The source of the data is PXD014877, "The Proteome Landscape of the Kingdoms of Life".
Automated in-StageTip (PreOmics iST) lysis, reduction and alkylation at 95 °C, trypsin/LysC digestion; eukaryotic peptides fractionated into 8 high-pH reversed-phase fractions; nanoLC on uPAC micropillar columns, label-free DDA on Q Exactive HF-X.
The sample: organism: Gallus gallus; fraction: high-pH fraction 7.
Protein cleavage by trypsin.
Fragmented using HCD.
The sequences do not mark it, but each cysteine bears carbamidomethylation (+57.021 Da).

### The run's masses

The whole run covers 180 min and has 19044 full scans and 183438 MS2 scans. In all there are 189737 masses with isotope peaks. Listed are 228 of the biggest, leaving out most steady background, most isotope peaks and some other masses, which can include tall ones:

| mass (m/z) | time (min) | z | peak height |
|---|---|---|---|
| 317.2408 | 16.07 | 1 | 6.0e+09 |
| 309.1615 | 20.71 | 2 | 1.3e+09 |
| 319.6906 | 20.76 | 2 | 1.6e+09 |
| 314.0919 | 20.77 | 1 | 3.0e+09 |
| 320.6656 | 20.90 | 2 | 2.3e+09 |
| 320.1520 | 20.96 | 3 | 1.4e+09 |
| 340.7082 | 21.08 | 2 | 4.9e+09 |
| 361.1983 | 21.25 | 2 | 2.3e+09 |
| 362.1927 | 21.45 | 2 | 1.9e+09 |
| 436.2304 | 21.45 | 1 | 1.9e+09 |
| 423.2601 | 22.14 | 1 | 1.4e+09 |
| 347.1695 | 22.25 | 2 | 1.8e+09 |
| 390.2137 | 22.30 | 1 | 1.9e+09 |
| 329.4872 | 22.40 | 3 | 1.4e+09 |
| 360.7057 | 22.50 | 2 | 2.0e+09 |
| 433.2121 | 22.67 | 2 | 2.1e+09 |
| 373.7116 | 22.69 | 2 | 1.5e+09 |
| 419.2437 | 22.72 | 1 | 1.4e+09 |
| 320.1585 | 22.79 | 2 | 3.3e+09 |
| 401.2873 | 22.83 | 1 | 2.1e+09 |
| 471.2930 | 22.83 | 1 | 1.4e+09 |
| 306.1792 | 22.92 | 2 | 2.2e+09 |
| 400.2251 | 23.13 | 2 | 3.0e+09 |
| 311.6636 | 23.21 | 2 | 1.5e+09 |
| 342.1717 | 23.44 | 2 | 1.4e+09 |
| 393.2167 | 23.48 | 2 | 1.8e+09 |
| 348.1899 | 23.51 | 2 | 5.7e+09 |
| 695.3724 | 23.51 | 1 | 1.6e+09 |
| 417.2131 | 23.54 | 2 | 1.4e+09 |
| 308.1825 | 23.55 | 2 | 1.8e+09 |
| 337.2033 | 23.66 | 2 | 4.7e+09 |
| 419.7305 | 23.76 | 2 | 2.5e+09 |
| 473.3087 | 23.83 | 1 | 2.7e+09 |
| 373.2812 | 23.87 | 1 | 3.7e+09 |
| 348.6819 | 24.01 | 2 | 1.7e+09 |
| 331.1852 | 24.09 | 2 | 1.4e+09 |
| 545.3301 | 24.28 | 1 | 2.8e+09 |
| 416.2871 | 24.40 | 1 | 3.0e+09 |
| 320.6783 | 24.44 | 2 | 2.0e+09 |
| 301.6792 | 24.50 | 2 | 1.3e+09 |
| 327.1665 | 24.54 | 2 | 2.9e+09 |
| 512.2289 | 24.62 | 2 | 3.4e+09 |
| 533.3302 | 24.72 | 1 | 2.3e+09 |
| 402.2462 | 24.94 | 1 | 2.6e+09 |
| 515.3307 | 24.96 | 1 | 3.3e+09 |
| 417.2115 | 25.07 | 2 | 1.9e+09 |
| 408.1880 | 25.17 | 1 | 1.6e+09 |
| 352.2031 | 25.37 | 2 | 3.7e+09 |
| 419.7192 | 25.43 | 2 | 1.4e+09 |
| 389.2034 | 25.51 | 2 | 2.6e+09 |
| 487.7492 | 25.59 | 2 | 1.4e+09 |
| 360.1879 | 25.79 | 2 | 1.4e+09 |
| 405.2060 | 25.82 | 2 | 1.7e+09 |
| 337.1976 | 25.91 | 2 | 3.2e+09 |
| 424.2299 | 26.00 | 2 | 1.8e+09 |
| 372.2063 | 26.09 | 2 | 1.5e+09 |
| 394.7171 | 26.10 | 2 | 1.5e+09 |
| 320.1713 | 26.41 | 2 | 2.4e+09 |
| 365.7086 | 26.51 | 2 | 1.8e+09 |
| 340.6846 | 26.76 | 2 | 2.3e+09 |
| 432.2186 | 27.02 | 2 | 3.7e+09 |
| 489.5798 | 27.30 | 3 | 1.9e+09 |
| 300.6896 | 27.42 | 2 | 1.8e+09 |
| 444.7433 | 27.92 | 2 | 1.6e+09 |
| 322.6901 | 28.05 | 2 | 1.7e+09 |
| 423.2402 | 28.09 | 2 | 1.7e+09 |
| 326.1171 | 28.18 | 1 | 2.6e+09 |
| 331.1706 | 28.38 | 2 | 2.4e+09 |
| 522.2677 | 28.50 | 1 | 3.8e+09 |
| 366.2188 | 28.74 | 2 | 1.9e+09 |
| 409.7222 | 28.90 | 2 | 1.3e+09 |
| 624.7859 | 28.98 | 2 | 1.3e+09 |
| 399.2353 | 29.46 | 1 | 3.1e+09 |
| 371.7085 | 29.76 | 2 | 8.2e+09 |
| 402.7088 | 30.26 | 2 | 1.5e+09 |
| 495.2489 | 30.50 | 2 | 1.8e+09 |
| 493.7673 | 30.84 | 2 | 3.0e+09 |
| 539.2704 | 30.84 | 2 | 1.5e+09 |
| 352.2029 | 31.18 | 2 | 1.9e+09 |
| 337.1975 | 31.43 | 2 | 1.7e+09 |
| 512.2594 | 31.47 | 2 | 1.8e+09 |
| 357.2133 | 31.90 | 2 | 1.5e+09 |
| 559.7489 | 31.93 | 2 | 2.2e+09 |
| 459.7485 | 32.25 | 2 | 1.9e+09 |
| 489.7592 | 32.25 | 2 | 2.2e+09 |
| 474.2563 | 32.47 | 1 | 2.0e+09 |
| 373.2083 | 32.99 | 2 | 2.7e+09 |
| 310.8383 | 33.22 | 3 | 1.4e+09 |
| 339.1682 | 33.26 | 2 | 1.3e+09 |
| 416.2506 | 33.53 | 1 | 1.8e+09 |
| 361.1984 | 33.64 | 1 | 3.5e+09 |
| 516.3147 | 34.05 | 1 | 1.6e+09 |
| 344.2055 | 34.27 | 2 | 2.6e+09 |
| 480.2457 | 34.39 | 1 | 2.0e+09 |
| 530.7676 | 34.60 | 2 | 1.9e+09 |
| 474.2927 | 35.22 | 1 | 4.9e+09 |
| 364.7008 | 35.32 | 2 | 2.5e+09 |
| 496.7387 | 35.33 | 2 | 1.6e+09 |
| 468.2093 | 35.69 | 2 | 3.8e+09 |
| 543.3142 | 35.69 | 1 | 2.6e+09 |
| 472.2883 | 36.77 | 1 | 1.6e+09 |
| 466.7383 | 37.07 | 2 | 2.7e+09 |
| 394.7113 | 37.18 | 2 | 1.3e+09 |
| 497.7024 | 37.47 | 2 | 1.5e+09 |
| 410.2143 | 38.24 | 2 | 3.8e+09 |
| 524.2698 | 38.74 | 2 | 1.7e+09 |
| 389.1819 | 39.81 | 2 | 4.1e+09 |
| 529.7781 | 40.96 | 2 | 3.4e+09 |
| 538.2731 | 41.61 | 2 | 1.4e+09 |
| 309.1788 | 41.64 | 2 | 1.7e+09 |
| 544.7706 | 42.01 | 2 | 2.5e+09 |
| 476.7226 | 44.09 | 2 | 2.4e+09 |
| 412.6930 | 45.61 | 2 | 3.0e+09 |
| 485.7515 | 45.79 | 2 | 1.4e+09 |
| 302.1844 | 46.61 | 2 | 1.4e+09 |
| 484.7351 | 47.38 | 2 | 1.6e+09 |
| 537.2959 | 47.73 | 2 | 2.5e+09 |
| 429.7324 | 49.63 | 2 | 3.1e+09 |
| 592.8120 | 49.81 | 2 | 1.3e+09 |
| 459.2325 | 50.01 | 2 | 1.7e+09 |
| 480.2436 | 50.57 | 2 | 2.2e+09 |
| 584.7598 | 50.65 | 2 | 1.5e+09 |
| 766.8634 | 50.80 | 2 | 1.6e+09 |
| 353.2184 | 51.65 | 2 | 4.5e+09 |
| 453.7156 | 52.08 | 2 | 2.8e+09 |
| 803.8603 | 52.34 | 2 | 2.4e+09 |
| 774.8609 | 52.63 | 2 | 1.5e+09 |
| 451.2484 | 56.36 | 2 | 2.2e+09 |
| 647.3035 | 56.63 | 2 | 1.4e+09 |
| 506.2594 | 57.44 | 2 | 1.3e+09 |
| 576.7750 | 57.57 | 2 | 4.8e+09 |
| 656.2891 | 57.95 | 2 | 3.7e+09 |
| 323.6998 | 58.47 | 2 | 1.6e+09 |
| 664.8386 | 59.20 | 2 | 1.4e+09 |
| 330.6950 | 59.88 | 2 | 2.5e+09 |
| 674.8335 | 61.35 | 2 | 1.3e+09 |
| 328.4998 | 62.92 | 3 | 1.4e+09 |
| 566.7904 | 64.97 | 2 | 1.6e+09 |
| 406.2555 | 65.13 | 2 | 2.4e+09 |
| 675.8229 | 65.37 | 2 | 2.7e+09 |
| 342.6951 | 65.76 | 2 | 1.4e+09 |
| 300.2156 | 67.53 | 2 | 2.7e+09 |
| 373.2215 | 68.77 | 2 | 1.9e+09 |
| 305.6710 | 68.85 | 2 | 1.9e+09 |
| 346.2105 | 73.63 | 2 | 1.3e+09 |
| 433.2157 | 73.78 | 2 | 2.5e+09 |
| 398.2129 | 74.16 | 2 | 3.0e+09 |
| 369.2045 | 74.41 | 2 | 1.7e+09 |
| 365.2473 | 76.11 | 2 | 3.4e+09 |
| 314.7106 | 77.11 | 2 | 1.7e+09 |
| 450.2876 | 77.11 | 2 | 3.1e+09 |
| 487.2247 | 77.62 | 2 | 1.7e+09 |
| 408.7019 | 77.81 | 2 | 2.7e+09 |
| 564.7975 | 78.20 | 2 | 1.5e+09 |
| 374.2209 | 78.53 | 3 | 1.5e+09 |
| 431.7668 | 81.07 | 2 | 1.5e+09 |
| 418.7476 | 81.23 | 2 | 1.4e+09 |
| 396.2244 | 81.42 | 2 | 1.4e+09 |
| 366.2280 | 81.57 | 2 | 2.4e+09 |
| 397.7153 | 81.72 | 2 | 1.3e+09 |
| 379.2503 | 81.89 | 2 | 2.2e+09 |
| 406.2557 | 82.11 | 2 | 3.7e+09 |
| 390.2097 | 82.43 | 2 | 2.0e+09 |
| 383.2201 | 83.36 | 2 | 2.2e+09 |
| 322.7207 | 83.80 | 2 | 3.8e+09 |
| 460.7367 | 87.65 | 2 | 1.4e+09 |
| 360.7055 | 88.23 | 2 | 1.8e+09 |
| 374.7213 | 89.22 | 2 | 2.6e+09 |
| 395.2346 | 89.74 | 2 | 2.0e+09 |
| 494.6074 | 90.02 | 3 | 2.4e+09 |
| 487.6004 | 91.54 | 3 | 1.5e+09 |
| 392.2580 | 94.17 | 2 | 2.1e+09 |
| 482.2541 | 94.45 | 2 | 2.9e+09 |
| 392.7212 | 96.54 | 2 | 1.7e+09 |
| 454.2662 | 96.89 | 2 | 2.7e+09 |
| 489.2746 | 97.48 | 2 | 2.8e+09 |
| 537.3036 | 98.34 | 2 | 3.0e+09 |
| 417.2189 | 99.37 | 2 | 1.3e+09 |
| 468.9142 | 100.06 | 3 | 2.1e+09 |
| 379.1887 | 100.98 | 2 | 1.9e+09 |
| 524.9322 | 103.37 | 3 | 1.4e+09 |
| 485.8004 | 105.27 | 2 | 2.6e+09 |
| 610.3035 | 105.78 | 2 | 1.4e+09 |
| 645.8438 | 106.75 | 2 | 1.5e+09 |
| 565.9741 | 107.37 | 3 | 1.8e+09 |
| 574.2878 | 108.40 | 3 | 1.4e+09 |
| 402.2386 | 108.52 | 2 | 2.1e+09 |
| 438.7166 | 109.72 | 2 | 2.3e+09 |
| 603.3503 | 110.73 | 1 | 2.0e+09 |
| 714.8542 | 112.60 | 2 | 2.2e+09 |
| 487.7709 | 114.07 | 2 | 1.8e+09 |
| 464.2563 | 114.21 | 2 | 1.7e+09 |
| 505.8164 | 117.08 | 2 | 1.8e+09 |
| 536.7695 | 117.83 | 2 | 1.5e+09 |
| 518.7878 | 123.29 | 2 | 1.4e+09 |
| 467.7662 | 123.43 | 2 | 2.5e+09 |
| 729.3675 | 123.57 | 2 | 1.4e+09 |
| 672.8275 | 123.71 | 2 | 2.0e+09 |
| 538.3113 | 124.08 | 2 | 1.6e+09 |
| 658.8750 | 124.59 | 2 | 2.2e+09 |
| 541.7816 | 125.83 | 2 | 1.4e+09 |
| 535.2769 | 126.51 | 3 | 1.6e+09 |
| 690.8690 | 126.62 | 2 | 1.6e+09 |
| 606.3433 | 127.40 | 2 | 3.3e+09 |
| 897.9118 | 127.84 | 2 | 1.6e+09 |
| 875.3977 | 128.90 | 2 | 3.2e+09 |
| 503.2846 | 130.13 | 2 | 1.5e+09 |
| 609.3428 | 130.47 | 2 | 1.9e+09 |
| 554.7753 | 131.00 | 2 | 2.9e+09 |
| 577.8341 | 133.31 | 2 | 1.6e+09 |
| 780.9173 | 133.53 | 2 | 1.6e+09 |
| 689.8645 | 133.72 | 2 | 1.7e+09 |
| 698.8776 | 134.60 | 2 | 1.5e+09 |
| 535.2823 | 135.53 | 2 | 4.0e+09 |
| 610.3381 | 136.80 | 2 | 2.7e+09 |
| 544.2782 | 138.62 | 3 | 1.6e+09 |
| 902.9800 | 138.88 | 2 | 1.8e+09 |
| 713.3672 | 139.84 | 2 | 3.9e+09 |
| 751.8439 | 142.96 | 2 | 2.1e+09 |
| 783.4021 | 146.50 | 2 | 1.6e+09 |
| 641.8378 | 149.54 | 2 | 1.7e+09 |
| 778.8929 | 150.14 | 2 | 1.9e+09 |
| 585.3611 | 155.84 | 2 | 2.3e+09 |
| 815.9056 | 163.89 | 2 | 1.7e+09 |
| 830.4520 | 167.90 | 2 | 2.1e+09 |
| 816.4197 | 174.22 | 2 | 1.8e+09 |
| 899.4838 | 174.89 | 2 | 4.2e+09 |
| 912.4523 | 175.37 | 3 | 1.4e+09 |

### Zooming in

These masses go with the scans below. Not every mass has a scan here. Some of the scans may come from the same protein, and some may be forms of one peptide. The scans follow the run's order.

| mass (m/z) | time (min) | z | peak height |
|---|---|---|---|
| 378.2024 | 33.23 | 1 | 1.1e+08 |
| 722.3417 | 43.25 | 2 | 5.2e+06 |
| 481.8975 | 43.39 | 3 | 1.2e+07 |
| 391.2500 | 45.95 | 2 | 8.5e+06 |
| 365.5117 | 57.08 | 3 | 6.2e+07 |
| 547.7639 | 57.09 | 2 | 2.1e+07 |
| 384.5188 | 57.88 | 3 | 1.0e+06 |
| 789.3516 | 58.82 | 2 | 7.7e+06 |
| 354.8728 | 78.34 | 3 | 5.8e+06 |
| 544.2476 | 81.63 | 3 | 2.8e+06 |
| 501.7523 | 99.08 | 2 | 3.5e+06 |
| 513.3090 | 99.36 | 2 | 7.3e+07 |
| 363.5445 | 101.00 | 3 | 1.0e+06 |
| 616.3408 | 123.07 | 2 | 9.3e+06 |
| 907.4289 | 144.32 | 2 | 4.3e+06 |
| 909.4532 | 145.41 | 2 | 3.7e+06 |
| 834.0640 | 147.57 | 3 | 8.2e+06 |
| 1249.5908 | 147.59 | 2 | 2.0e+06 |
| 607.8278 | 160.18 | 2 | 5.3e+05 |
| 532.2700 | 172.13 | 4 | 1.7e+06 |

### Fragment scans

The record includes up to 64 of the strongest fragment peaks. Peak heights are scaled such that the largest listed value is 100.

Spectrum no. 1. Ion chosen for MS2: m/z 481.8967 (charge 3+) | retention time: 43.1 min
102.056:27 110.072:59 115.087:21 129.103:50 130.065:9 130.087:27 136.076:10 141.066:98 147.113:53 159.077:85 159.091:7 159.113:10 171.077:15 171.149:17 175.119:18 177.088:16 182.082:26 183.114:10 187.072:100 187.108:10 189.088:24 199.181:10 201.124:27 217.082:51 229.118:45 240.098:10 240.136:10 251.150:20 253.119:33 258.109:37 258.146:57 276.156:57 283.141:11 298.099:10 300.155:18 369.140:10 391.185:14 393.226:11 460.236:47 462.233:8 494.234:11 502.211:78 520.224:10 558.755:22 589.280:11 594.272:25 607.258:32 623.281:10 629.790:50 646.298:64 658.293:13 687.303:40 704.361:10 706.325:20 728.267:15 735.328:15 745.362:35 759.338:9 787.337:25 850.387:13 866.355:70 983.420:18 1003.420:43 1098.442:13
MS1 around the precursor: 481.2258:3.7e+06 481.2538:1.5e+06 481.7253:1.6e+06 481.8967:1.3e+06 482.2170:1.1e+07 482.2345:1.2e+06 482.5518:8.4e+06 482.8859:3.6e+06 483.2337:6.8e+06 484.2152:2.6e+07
Ions assigned: 102.056 imm. E, 110.072 imm. H, 129.103 y1-H2O, 130.087 y1-NH3, 147.113 y1, 171.149 a2, 258.146 y2-NH3, 462.233 y8-CH4SO²⁺, 494.234 y8²⁺, 558.755 y9²⁺, 623.281 y10²⁺
Match: VVEEHLDAEM[+15.9949]QK (0.90)
Probable co-eluting peptide: ADAALHCVSEDEK, charge 3, m/z 482.22; its peaks: 187.072 b2, 258.109 b3, 276.156 y2, 391.185 y3, 520.224 y4, 607.258 y5, 706.325 y6, 866.355 y7, 1003.420 y8

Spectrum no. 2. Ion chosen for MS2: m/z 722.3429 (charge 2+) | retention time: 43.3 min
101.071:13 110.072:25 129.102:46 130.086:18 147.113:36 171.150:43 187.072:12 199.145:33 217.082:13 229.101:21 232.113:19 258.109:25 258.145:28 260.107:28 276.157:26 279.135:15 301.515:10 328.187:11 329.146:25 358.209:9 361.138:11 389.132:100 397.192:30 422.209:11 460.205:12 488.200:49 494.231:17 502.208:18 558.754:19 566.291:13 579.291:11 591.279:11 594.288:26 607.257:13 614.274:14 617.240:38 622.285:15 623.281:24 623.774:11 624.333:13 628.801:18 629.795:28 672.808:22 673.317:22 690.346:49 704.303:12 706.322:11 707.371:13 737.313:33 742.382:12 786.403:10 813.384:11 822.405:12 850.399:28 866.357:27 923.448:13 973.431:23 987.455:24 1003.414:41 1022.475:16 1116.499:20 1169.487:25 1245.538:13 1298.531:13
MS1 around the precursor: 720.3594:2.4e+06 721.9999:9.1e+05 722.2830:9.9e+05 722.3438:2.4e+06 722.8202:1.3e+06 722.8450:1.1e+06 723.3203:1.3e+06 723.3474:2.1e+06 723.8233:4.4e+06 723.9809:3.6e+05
Same neutral mass as scan 1, in a different charge state and at about the same time. Shared peaks include scan 1's y1, y8²⁺, y9²⁺ and y10²⁺.
Ions assigned: 101.071 imm. Q, 110.072 imm. H, 129.102 y1-H2O, 130.086 y1-NH3, 147.113 y1, 171.150 a2, 199.145 b2, 258.145 y2-NH3, 328.187 b3, 358.209 y3-CH4SO, 422.209 y3, 494.231 y8²⁺, 558.754 y9²⁺, 566.291 a5, 591.279 y10-CH4SO²⁺, 594.288 b5, 614.274 y10-H2O²⁺, 622.285 y5, 623.281 y10²⁺, 672.808 y11²⁺, 673.317 y6-CH4SO, 690.346 precursor-CH4SO²⁺, 707.371 b6, 737.313 y6, 786.403 y7-CH4SO, 822.405 b7, 850.399 y7, 987.455 y8, 1022.475 b9, 1116.499 y9, 1245.538 y10
Match: VVEEHLDAEM[+15.9949]QK (0.99)
Probable co-eluting peptide: ADAALHCVSEDEK, charge 2, m/z 722.82; its peaks: 187.072 b2, 258.109 b3, 276.157 y2, 329.146 b4, 579.291 b6, 607.257 y5, 706.322 y6, 866.357 y7, 1003.414 y8, 1169.487 b11, 1298.531 b12

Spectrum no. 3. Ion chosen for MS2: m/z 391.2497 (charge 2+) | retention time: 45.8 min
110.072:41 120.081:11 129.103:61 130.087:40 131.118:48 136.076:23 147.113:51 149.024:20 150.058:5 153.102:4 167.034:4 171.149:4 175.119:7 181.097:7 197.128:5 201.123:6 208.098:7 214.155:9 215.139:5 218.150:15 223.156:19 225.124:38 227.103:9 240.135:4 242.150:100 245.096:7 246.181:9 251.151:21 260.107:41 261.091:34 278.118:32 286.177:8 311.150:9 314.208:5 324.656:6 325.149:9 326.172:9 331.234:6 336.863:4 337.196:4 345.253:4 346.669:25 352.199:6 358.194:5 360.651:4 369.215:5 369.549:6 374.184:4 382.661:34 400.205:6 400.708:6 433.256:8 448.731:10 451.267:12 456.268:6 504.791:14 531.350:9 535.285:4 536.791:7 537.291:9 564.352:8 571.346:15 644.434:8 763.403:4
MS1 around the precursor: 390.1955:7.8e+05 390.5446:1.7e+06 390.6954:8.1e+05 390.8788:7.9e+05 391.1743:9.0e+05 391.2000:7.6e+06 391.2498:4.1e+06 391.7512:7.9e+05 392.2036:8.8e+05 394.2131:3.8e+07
Ions assigned: 110.072 imm. H, 129.103 y1-H2O, 130.087 y1-NH3, 147.113 y1, 201.123 y2-NH3, 218.150 y2, 223.156 a2, 251.151 b2, 314.208 y3-NH3, 331.234 y3, 352.199 b3, 433.256 b4-H2O, 451.267 b4, 531.350 y5, 564.352 b5, 644.434 y6
Match: HLTVLAK (0.95)

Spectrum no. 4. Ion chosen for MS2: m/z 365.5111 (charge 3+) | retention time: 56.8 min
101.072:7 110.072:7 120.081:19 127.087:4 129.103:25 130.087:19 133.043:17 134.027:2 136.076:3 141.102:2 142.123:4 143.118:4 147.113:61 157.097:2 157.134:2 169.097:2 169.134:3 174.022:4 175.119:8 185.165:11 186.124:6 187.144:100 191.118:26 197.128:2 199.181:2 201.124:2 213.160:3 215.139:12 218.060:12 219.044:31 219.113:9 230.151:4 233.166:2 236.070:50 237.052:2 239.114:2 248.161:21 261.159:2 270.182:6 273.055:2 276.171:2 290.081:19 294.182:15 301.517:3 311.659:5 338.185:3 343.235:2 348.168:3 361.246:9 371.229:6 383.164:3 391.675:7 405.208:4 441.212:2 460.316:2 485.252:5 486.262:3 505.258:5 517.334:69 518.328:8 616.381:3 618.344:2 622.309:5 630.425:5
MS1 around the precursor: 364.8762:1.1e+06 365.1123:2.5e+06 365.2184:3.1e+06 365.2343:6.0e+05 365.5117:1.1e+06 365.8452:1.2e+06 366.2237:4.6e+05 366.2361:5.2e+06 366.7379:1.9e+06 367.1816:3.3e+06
Ions assigned: 110.072 imm. H, 120.081 imm. F, 133.043 imm. C(cam), 136.076 imm. Y, 175.119 y1, 186.124 a2, 311.659 y4²⁺, 338.185 y2, 383.164 y5-NH3²⁺, 391.675 y5²⁺, 441.212 y6²⁺, 485.252 y3, 622.309 y4
Match: NVVCHFYR (0.90)

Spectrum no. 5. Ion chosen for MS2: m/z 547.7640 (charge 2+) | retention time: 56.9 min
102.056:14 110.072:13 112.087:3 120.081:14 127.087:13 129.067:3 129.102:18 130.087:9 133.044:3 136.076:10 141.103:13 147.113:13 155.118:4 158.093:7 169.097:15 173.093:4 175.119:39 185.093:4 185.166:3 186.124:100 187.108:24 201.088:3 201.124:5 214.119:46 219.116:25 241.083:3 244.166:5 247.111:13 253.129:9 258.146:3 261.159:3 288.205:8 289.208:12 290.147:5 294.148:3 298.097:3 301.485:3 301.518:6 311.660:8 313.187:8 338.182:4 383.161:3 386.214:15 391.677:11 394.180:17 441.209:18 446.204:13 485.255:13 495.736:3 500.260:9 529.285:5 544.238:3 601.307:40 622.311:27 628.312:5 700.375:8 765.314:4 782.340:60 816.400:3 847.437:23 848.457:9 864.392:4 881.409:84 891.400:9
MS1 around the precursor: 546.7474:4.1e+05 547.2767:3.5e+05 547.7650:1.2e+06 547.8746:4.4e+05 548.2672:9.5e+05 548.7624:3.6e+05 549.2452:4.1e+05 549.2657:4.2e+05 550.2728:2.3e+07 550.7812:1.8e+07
Same neutral mass as scan 4, at another charge and at about the same time. Shared peaks include scan 4's y1, y2, y3, y4, y4²⁺, y5²⁺ and y6²⁺.
Ions assigned: 110.072 imm. H, 112.087 imm. R-NH3, 120.081 imm. F, 133.044 imm. C(cam), 136.076 imm. Y, 158.093 y1-NH3, 175.119 y1, 186.124 a2, 214.119 b2, 298.097 int CH, 311.660 y4²⁺, 313.187 b3, 338.182 y2, 383.161 y5-NH3²⁺, 391.677 y5²⁺, 441.209 y6²⁺, 485.255 y3, 544.238 int VCHF, 622.311 y4, 765.314 y5-NH3, 782.340 y5, 864.392 y6-NH3, 881.409 y6
Match: NVVCHFYR (0.99)

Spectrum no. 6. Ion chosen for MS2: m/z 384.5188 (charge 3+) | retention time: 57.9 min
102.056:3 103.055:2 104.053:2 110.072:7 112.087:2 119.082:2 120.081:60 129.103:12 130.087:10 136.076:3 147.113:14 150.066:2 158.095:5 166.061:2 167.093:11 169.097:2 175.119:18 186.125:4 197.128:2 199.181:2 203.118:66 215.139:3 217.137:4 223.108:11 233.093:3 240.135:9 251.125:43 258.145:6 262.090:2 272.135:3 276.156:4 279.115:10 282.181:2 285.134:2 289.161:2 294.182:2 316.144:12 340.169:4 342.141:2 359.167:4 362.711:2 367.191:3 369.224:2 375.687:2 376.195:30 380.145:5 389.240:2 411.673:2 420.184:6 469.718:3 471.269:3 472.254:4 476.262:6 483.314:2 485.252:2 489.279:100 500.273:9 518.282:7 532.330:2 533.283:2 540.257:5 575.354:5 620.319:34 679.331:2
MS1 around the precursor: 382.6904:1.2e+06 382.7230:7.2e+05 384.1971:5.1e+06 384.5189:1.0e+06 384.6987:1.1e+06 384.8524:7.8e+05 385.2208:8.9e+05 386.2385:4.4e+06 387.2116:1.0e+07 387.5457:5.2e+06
Ions assigned: 102.056 imm. E, 129.103 y1-H2O, 130.087 y1-NH3, 147.113 y1, 258.145 y2-H2O, 276.156 y2, 367.191 y6²⁺, 389.240 y3, 500.273 y4-NH3
Match: TTSEDTQIEK (0.80); alternatively something unlisted (0.20)

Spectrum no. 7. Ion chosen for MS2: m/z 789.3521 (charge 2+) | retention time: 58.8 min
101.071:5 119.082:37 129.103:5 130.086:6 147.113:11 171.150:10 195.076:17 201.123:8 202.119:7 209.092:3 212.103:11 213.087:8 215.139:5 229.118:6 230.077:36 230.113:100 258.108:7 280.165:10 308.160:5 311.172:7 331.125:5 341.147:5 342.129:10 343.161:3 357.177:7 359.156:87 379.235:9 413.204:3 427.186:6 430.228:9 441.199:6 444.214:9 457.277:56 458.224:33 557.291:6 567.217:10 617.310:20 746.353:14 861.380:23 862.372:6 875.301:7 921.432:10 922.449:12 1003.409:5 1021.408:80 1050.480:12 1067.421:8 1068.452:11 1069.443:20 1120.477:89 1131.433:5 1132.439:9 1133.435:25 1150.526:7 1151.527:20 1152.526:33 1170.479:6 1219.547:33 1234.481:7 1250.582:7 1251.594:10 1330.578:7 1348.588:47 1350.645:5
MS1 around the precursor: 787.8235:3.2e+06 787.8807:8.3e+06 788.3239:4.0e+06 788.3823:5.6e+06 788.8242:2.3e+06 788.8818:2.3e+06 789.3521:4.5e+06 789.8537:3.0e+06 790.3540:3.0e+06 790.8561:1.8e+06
Ions assigned: 101.071 imm. Q, 129.103 y1-H2O, 130.086 y1-NH3, 147.113 y1, 201.123 int EV-CO, 202.119 a2, 212.103 b2-H2O, 213.087 b2-NH3, 229.118 int EV, 230.113 b2, 258.108 int QE, 311.172 int PNV, 341.147 b3-H2O, 342.129 b3-NH3, 357.177 int QEV, 359.156 b3, 430.228 a4, 441.199 b4-NH3, 457.277 y4, 458.224 b4, 557.291 b5, 617.310 y5, 746.353 y6, 861.380 y7, 1021.408 y8, 1120.477 y9, 1219.547 y10, 1330.578 y11-H2O, 1348.588 y11
Match: TQEVVCDECPNVK (0.99)

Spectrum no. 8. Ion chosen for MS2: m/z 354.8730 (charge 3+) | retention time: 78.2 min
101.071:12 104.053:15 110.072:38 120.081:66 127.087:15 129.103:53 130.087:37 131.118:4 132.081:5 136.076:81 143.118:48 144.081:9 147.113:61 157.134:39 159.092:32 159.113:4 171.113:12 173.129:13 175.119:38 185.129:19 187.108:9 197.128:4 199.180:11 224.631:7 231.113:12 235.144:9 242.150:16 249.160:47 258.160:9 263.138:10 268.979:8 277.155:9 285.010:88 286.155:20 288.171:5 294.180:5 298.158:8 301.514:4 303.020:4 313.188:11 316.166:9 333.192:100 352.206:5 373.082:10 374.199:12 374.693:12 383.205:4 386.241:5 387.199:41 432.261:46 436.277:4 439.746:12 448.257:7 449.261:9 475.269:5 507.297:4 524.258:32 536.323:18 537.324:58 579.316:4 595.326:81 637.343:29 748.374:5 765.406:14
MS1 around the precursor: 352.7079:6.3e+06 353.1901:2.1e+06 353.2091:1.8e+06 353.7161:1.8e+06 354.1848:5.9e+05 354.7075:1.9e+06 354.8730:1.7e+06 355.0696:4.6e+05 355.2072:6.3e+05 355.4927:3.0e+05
Ions assigned: 101.071 imm. Q, 110.072 imm. H, 157.134 a2, 175.119 y1, 185.129 b2, 313.188 int ALQ, 374.199 y6-H2O²⁺, 374.693 y6-NH3²⁺, 383.205 y6²⁺, 387.199 y3, 439.746 y7²⁺, 475.269 y8²⁺, 524.258 y4, 637.343 y5, 748.374 y6-NH3, 765.406 y6
Match: LALQLHPDR (0.99)

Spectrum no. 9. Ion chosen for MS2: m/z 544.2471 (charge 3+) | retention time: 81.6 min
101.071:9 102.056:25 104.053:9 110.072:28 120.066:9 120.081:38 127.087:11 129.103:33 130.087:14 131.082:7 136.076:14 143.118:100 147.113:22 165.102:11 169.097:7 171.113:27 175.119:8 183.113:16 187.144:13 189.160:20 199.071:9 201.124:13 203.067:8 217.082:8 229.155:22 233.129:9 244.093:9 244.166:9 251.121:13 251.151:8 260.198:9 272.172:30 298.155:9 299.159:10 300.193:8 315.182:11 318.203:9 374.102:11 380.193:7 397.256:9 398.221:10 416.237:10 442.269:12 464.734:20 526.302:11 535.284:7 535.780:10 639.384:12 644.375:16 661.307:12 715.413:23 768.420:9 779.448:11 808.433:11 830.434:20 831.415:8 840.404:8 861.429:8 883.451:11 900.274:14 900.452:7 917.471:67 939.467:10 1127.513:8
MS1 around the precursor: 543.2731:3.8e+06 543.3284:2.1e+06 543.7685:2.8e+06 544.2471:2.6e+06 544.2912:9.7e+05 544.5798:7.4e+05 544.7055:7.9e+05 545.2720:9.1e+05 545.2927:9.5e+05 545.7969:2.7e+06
Ions assigned: 101.071 imm. Q, 102.056 imm. E, 104.053 imm. M, 110.072 imm. H, 129.103 y1-H2O, 130.087 y1-NH3, 147.113 y1, 201.124 a2, 260.198 y2, 397.256 y3, 526.302 y4, 639.384 y5, 768.420 y6, 883.451 y7, 1127.513 y9
Match: LDQM[+15.9949]DEDELEHLK (0.99)

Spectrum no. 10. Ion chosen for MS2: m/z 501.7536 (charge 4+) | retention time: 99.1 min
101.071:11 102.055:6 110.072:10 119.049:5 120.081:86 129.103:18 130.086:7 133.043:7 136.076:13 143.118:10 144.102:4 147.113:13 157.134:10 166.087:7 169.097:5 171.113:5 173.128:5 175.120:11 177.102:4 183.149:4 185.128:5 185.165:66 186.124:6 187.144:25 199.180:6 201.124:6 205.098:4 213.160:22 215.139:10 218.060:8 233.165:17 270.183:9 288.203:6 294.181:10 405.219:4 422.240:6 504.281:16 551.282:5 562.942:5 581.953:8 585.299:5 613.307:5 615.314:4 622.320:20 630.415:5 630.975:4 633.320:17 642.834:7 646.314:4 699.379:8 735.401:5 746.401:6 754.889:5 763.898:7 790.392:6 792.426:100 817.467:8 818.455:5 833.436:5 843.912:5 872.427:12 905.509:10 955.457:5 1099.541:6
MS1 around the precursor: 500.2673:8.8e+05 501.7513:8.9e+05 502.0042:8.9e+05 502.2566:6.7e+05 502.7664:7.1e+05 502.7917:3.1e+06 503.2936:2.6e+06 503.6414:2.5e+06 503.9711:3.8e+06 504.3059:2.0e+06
Ions assigned: nothing assigned
Match: unassigned

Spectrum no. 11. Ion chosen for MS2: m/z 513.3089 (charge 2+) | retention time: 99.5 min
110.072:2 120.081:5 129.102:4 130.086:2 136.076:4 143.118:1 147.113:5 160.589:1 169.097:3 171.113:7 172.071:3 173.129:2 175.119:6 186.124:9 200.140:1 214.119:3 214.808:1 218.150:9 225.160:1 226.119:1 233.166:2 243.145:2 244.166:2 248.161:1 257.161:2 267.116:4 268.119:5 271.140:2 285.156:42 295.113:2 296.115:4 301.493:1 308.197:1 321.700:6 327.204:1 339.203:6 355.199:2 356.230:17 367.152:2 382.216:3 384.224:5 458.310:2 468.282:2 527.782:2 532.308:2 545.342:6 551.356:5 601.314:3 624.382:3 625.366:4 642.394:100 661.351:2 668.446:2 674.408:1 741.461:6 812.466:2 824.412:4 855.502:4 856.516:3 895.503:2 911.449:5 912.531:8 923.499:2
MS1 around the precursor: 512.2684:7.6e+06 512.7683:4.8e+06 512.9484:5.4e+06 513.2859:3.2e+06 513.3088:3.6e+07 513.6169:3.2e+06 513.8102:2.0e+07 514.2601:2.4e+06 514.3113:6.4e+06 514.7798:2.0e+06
Ions assigned: 143.118 a2, 171.113 b2, 172.071 int GN, 175.119 y1, 186.124 int NV-CO, 214.119 int NV, 257.161 a3, 271.140 int GNV, 285.156 b3, 321.700 y6²⁺, 355.199 int PSGI, 356.230 a4, 384.224 b4, 458.310 y4, 468.282 int PSGIL, 545.342 y5, 624.382 y6-H2O, 625.366 y6-NH3, 642.394 y6, 741.461 y7, 855.502 y8, 895.503 y9-NH3, 912.531 y9
Match: LGNVPSGILR (0.99)

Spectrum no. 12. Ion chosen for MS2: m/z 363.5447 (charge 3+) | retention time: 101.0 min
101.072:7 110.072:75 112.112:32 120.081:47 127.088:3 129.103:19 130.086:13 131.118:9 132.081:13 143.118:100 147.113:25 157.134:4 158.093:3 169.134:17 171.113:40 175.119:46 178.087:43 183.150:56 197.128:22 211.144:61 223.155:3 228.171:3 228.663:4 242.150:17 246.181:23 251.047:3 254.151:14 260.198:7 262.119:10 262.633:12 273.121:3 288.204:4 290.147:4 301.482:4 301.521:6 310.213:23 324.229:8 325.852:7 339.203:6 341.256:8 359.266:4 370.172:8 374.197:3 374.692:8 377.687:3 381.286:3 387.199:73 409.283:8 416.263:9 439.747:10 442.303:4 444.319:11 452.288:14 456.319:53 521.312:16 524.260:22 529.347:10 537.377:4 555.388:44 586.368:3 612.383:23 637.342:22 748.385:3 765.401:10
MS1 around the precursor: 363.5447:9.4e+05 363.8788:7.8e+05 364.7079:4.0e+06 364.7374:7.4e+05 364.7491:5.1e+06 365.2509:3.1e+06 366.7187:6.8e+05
Against scan 8, this peptide measures about 26.02 Da heavier. Recurring here: that scan's y1, y3, y4, y5, y6 and y7²⁺. Shifted by that mass: scan 8's b2 to 211.144.
Ions assigned: 101.072 imm. Q, 110.072 imm. H, 112.112 a1, 158.093 y1-NH3, 175.119 y1, 183.150 a2, 211.144 b2, 242.150 int LQ, 262.633 y4²⁺, 273.121 y2-NH3, 290.147 y2, 324.229 b3, 370.172 y3-NH3, 374.197 y6-H2O²⁺, 374.692 y6-NH3²⁺, 387.199 y3, 439.747 y7²⁺, 452.288 b4, 524.260 y4, 637.342 y5, 765.401 y6
Match: [+26.0157]-LALQLHPDR (0.85); alternatively something unlisted (0.15)

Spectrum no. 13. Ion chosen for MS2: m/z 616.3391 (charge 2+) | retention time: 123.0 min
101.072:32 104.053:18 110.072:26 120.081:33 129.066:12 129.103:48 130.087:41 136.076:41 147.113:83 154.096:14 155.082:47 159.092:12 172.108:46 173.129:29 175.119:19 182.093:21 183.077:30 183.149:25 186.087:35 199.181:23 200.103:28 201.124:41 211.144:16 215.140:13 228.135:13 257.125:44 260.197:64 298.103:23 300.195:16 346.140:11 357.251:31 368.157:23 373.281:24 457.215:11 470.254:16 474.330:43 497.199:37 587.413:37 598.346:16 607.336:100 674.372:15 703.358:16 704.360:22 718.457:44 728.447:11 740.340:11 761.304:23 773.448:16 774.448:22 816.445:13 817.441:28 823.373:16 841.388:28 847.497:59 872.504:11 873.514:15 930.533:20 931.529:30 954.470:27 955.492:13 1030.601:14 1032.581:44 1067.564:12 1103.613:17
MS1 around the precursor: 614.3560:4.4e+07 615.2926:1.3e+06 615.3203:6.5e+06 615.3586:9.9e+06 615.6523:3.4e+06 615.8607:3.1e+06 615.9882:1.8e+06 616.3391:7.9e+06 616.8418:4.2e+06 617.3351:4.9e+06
Ions assigned: 101.072 a1, 104.053 imm. M, 129.066 int AG, 129.103 y1-H2O, 130.087 y1-NH3, 147.113 y1, 172.108 a2, 182.093 b2-H2O, 183.077 b2-NH3, 186.087 int GQ, 200.103 b2, 215.140 int LT, 257.125 b3, 260.197 y2, 368.157 b4-NH3, 373.281 y3, 474.330 y4, 497.199 b5-NH3, 587.413 y5, 607.336 precursor-H2O²⁺, 718.457 y6, 740.340 b7-H2O, 841.388 b8-H2O, 847.497 y7, 954.470 b9-H2O, 1032.581 y9, 1067.564 b10-H2O, 1103.613 y10
Match: QAGQEMLTILK (0.99)

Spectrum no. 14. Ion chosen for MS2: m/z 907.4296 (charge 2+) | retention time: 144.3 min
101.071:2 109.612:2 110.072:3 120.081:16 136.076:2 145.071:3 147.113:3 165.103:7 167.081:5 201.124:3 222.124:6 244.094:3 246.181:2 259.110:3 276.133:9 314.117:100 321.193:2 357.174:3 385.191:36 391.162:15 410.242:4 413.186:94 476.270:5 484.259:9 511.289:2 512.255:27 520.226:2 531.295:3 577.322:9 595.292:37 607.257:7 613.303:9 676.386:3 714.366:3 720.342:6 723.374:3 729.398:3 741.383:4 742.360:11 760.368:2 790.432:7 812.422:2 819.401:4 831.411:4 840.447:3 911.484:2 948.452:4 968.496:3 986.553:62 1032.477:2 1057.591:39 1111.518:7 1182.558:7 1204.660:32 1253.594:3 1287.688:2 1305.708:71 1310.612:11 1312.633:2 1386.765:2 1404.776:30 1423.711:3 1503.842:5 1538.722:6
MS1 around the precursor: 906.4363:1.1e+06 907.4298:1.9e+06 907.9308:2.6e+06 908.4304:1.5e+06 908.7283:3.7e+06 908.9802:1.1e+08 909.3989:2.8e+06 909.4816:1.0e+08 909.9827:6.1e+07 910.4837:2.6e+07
Ions assigned: 101.071 imm. Q, 120.081 imm. F, 136.076 imm. Y, 147.113 y1, 259.110 b2-NH3, 276.133 b2, 391.162 b3, 520.226 y4, 607.257 y5, 720.342 y6, 819.401 y7, 948.452 y8, 1111.518 y9, 1182.558 y10, 1253.594 y11, 1310.612 y12, 1423.711 y13, 1538.722 b14
Match: FQDLGAAYEVLSDEEK (0.90)

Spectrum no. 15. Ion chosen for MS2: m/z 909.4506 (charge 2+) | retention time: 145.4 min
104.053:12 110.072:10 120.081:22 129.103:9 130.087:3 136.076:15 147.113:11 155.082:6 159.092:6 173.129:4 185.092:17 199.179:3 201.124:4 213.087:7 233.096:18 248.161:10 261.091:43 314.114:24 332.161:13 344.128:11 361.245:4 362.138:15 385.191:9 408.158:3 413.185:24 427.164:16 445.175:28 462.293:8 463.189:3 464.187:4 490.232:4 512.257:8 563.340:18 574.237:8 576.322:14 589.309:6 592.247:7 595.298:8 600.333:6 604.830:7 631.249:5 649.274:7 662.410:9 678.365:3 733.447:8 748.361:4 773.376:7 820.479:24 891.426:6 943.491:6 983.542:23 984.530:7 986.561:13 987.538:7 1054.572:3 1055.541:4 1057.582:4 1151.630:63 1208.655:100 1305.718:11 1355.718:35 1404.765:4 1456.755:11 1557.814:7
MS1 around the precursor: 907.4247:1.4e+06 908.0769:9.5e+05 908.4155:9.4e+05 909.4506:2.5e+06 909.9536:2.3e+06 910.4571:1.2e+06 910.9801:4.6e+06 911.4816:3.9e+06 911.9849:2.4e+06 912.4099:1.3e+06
Ions assigned: 104.053 imm. M, 120.081 imm. F, 129.103 y1-H2O, 130.087 y1-NH3, 136.076 imm. Y, 147.113 y1, 155.082 int GP, 173.129 int VT-CO, 201.124 int VT, 233.096 a2, 248.161 y2, 261.091 b2, 332.161 int PAY, 344.128 b3-H2O, 361.245 y3, 362.138 b3, 445.175 b4-H2O, 462.293 y4, 463.189 b4, 490.232 int PAYSA, 563.340 y5, 576.322 y11²⁺, 592.247 b5-H2O, 604.830 y12²⁺, 662.410 y6, 678.365 y13²⁺, 733.447 y7, 820.479 y8, 983.542 y9, 1054.572 y10, 1151.630 y11, 1208.655 y12, 1355.718 y13, 1557.814 y15
Match: METTFGPAYSAVTTITK (0.99)

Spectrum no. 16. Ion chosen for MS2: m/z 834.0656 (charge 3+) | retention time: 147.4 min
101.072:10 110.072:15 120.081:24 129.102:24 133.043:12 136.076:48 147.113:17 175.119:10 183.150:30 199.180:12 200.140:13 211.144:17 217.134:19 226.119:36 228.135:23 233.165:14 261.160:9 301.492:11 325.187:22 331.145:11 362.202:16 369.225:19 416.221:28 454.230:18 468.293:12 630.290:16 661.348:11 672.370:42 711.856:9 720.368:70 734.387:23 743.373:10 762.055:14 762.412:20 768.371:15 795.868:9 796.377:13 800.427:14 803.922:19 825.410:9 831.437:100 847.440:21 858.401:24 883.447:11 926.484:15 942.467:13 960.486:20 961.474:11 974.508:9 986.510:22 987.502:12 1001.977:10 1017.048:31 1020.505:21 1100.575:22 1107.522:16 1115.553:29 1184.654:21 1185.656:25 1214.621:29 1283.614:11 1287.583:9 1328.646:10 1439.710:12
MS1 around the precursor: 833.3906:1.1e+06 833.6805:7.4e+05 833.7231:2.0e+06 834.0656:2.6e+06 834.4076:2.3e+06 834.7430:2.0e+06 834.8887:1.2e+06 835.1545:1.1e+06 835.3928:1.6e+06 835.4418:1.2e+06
Ions assigned: 101.072 imm. Q, 120.081 imm. F, 129.102 y1-H2O, 133.043 imm. C(cam), 136.076 imm. Y, 147.113 y1, 331.145 b3, 362.202 y3, 416.221 y7²⁺, 630.290 b6, 734.387 y6, 743.373 b7, 831.437 y7, 942.467 y8-H2O, 960.486 y8, 1107.522 b10
Match: LGCADIINYSGNLM[+15.9949]EPPFQSQK as its M+2 isotope (0.80); alternatively LGCADIIN[+0.9840]YSGNLM[+15.9949]EPPFQSQK as its M+1 isotope (0.10)
Deamidation and a 13C precursor both add about 1 Da.

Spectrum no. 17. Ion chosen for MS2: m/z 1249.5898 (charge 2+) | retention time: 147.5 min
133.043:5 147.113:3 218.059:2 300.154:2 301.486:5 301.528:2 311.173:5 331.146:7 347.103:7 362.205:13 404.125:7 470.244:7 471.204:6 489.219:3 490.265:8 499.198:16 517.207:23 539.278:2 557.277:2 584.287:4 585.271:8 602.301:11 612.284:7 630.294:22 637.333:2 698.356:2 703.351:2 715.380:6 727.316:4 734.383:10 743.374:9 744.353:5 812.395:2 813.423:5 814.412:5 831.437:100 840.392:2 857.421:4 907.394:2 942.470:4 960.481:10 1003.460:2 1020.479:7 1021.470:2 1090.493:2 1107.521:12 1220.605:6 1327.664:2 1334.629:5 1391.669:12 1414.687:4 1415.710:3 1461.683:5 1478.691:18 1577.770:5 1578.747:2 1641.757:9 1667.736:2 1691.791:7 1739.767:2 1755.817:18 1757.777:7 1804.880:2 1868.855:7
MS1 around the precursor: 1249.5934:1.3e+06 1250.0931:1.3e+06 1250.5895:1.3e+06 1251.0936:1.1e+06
Ions assigned: 133.043 imm. C(cam), 147.113 y1, 218.059 int GC, 300.154 int ADI, 331.146 b3, 347.103 int CAD, 362.205 y3, 404.125 int GCAD, 470.244 int PPFQ, 490.265 y4, 499.198 b5-H2O, 517.207 b5, 557.277 int PPFQS, 602.301 a6, 612.284 b6-H2O, 630.294 b6, 637.333 y5, 715.380 a7, 734.383 y6, 743.374 b7, 813.423 y7-H2O, 814.412 y7-NH3, 831.437 y7, 840.392 b8-NH3, 857.421 b8, 942.470 y8-H2O, 960.481 y8, 1003.460 b9-NH3, 1020.479 b9, 1090.493 b10-NH3, 1107.521 b10, 1220.605 y10, 1327.664 y12-CH4SO, 1334.629 y11, 1391.669 b13, 1461.683 y13-NH3, 1478.691 y13, 1577.770 y14-CH4SO, 1641.757 y14, 1667.736 b15, 1755.817 y15, 1804.880 y16-CH4SO, 1868.855 y16
Match: LGCADIINYSGNLM[+15.9949]EPPFQSQK (0.99)

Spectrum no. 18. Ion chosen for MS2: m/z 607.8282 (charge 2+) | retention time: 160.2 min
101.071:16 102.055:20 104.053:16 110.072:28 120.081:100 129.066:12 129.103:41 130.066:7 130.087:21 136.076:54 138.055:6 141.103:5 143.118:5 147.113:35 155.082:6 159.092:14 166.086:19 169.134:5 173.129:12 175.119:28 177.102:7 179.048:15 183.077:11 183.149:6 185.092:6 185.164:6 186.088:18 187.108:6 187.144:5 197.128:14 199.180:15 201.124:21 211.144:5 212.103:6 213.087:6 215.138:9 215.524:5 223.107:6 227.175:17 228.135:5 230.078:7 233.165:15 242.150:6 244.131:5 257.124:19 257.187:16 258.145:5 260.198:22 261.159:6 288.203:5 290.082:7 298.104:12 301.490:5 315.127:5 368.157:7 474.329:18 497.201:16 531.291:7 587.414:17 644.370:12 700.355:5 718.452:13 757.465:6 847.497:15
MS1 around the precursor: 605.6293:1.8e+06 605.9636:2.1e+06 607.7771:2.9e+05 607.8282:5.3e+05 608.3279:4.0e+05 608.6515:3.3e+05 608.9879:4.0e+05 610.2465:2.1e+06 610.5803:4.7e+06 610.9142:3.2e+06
Relative to scan 13, this peptide measures about 17.02 Da lighter. Shared peaks include scan 13's y1, y2, y4, y5, y6 and y7. Shifted by that mass: scan 13's b2 to 183.077.
Ions assigned: 101.071 imm. Q, 102.055 imm. E, 104.053 imm. M, 129.103 y1-H2O, 130.087 y1-NH3, 147.113 y1, 155.082 a2, 183.077 b2, 212.103 a3, 257.124 int AGQ, 260.198 y2, 368.157 b4, 474.329 y4, 497.201 b5, 587.414 y5, 718.452 y6, 847.497 y7
Match: [-17.0265]-QAGQEMLTILK (0.99)

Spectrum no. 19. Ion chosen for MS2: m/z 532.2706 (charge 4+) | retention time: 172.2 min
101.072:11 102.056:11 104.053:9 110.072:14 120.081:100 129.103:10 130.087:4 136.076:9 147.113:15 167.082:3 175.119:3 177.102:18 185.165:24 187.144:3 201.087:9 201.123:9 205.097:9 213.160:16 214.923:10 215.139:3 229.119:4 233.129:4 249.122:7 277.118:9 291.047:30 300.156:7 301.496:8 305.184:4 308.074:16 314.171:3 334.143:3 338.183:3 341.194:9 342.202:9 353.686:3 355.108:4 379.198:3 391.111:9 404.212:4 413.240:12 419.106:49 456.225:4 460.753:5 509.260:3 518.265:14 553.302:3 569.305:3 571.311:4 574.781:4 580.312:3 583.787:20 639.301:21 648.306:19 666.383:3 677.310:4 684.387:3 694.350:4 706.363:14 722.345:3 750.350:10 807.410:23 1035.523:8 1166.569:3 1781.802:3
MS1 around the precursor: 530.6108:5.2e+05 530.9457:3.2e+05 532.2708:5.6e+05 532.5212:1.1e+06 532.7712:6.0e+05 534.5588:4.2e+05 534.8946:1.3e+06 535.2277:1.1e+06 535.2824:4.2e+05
Ions assigned: 102.056 imm. E, 104.053 imm. M, 110.072 imm. H, 120.081 imm. F, 129.103 y1-H2O, 130.087 y1-NH3, 147.113 y1, 177.102 int GF-CO, 185.165 a2, 187.144 int LT-CO, 201.087 int EA, 201.123 int VE-CO, 205.097 int GF, 213.160 b2, 215.139 int LT, 229.119 int VE, 249.122 int FE-CO, 277.118 int FE, 300.156 int VEA, 314.171 int EAL, 334.143 int GFE, 341.194 y3, 342.202 b3, 353.686 y6²⁺, 404.212 y7²⁺, 413.240 b4, 456.225 y4, 460.753 y8²⁺, 509.260 y9-H2O²⁺, 518.265 y9²⁺, 569.305 y5, 574.781 y10-H2O²⁺, 583.787 y10²⁺, 639.301 y11-H2O²⁺, 648.306 y11²⁺, 666.383 b7-H2O, 684.387 b7, 706.363 y6, 750.350 y13²⁺, 807.410 y7, 1035.523 y9, 1166.569 y10
Match: LVEALTGFEMDITHLDGHK (0.99)

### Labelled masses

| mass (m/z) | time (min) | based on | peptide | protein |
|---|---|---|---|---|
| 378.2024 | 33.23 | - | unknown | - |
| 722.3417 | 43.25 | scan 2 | VVEEHLDAEM[+15.9949]QK | TXNDC9 |
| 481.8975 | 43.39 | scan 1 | VVEEHLDAEM[+15.9949]QK | TXNDC9 |
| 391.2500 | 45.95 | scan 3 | HLTVLAK | TXNDC9 |
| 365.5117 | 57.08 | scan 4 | NVVCHFYR | TXNDC9 |
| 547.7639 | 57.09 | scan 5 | NVVCHFYR | TXNDC9 |
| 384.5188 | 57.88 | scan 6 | TTSEDTQIEK (uncertain) | - |
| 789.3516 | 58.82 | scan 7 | TQEVVCDECPNVK | DNAJB11 |
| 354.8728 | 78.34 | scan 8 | LALQLHPDR | DNAJB11 |
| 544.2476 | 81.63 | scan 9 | LDQM[+15.9949]DEDELEHLK | TXNDC9 |
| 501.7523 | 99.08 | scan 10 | unknown | - |
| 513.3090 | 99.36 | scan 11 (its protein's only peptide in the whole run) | LGNVPSGILR | MAPRE3 (rests on one peptide) |
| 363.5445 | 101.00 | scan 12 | [+26.0157]-LALQLHPDR | DNAJB11 |
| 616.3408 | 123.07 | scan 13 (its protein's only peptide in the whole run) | QAGQEMLTILK | N6AMT1 (rests on one peptide) |
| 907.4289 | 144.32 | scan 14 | FQDLGAAYEVLSDEEK | DNAJB11 |
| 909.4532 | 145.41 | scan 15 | METTFGPAYSAVTTITK | TRAF7 |
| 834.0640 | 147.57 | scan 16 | LGCADIINYSGNLM[+15.9949]EPPFQSQK as its M+2 isotope (uncertain) | TXNDC9 |
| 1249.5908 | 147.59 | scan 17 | LGCADIINYSGNLM[+15.9949]EPPFQSQK | TXNDC9 |
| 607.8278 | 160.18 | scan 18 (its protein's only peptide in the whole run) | [-17.0265]-QAGQEMLTILK | N6AMT1 (rests on one peptide) |
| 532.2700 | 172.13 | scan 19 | LVEALTGFEMDITHLDGHK | DNAJB11 |

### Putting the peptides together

- Scans 1, 2, 3, 4, 5, 9, 16 and 17: 5 peptides of Thioredoxin domain-containing protein 9 (TXNDC9, A0A8V0YVE0). These scans cover residues 24-48, 90-97, 109-115 and 178-199 of its 225 residues.
- Scans 7, 8, 12, 14 and 19: 4 peptides of DnaJ homolog subfamily B member 11 (DNAJB11, F1NVY5). These scans cover residues 48-56, 67-82, 188-200 and 266-284 of its 373 residues.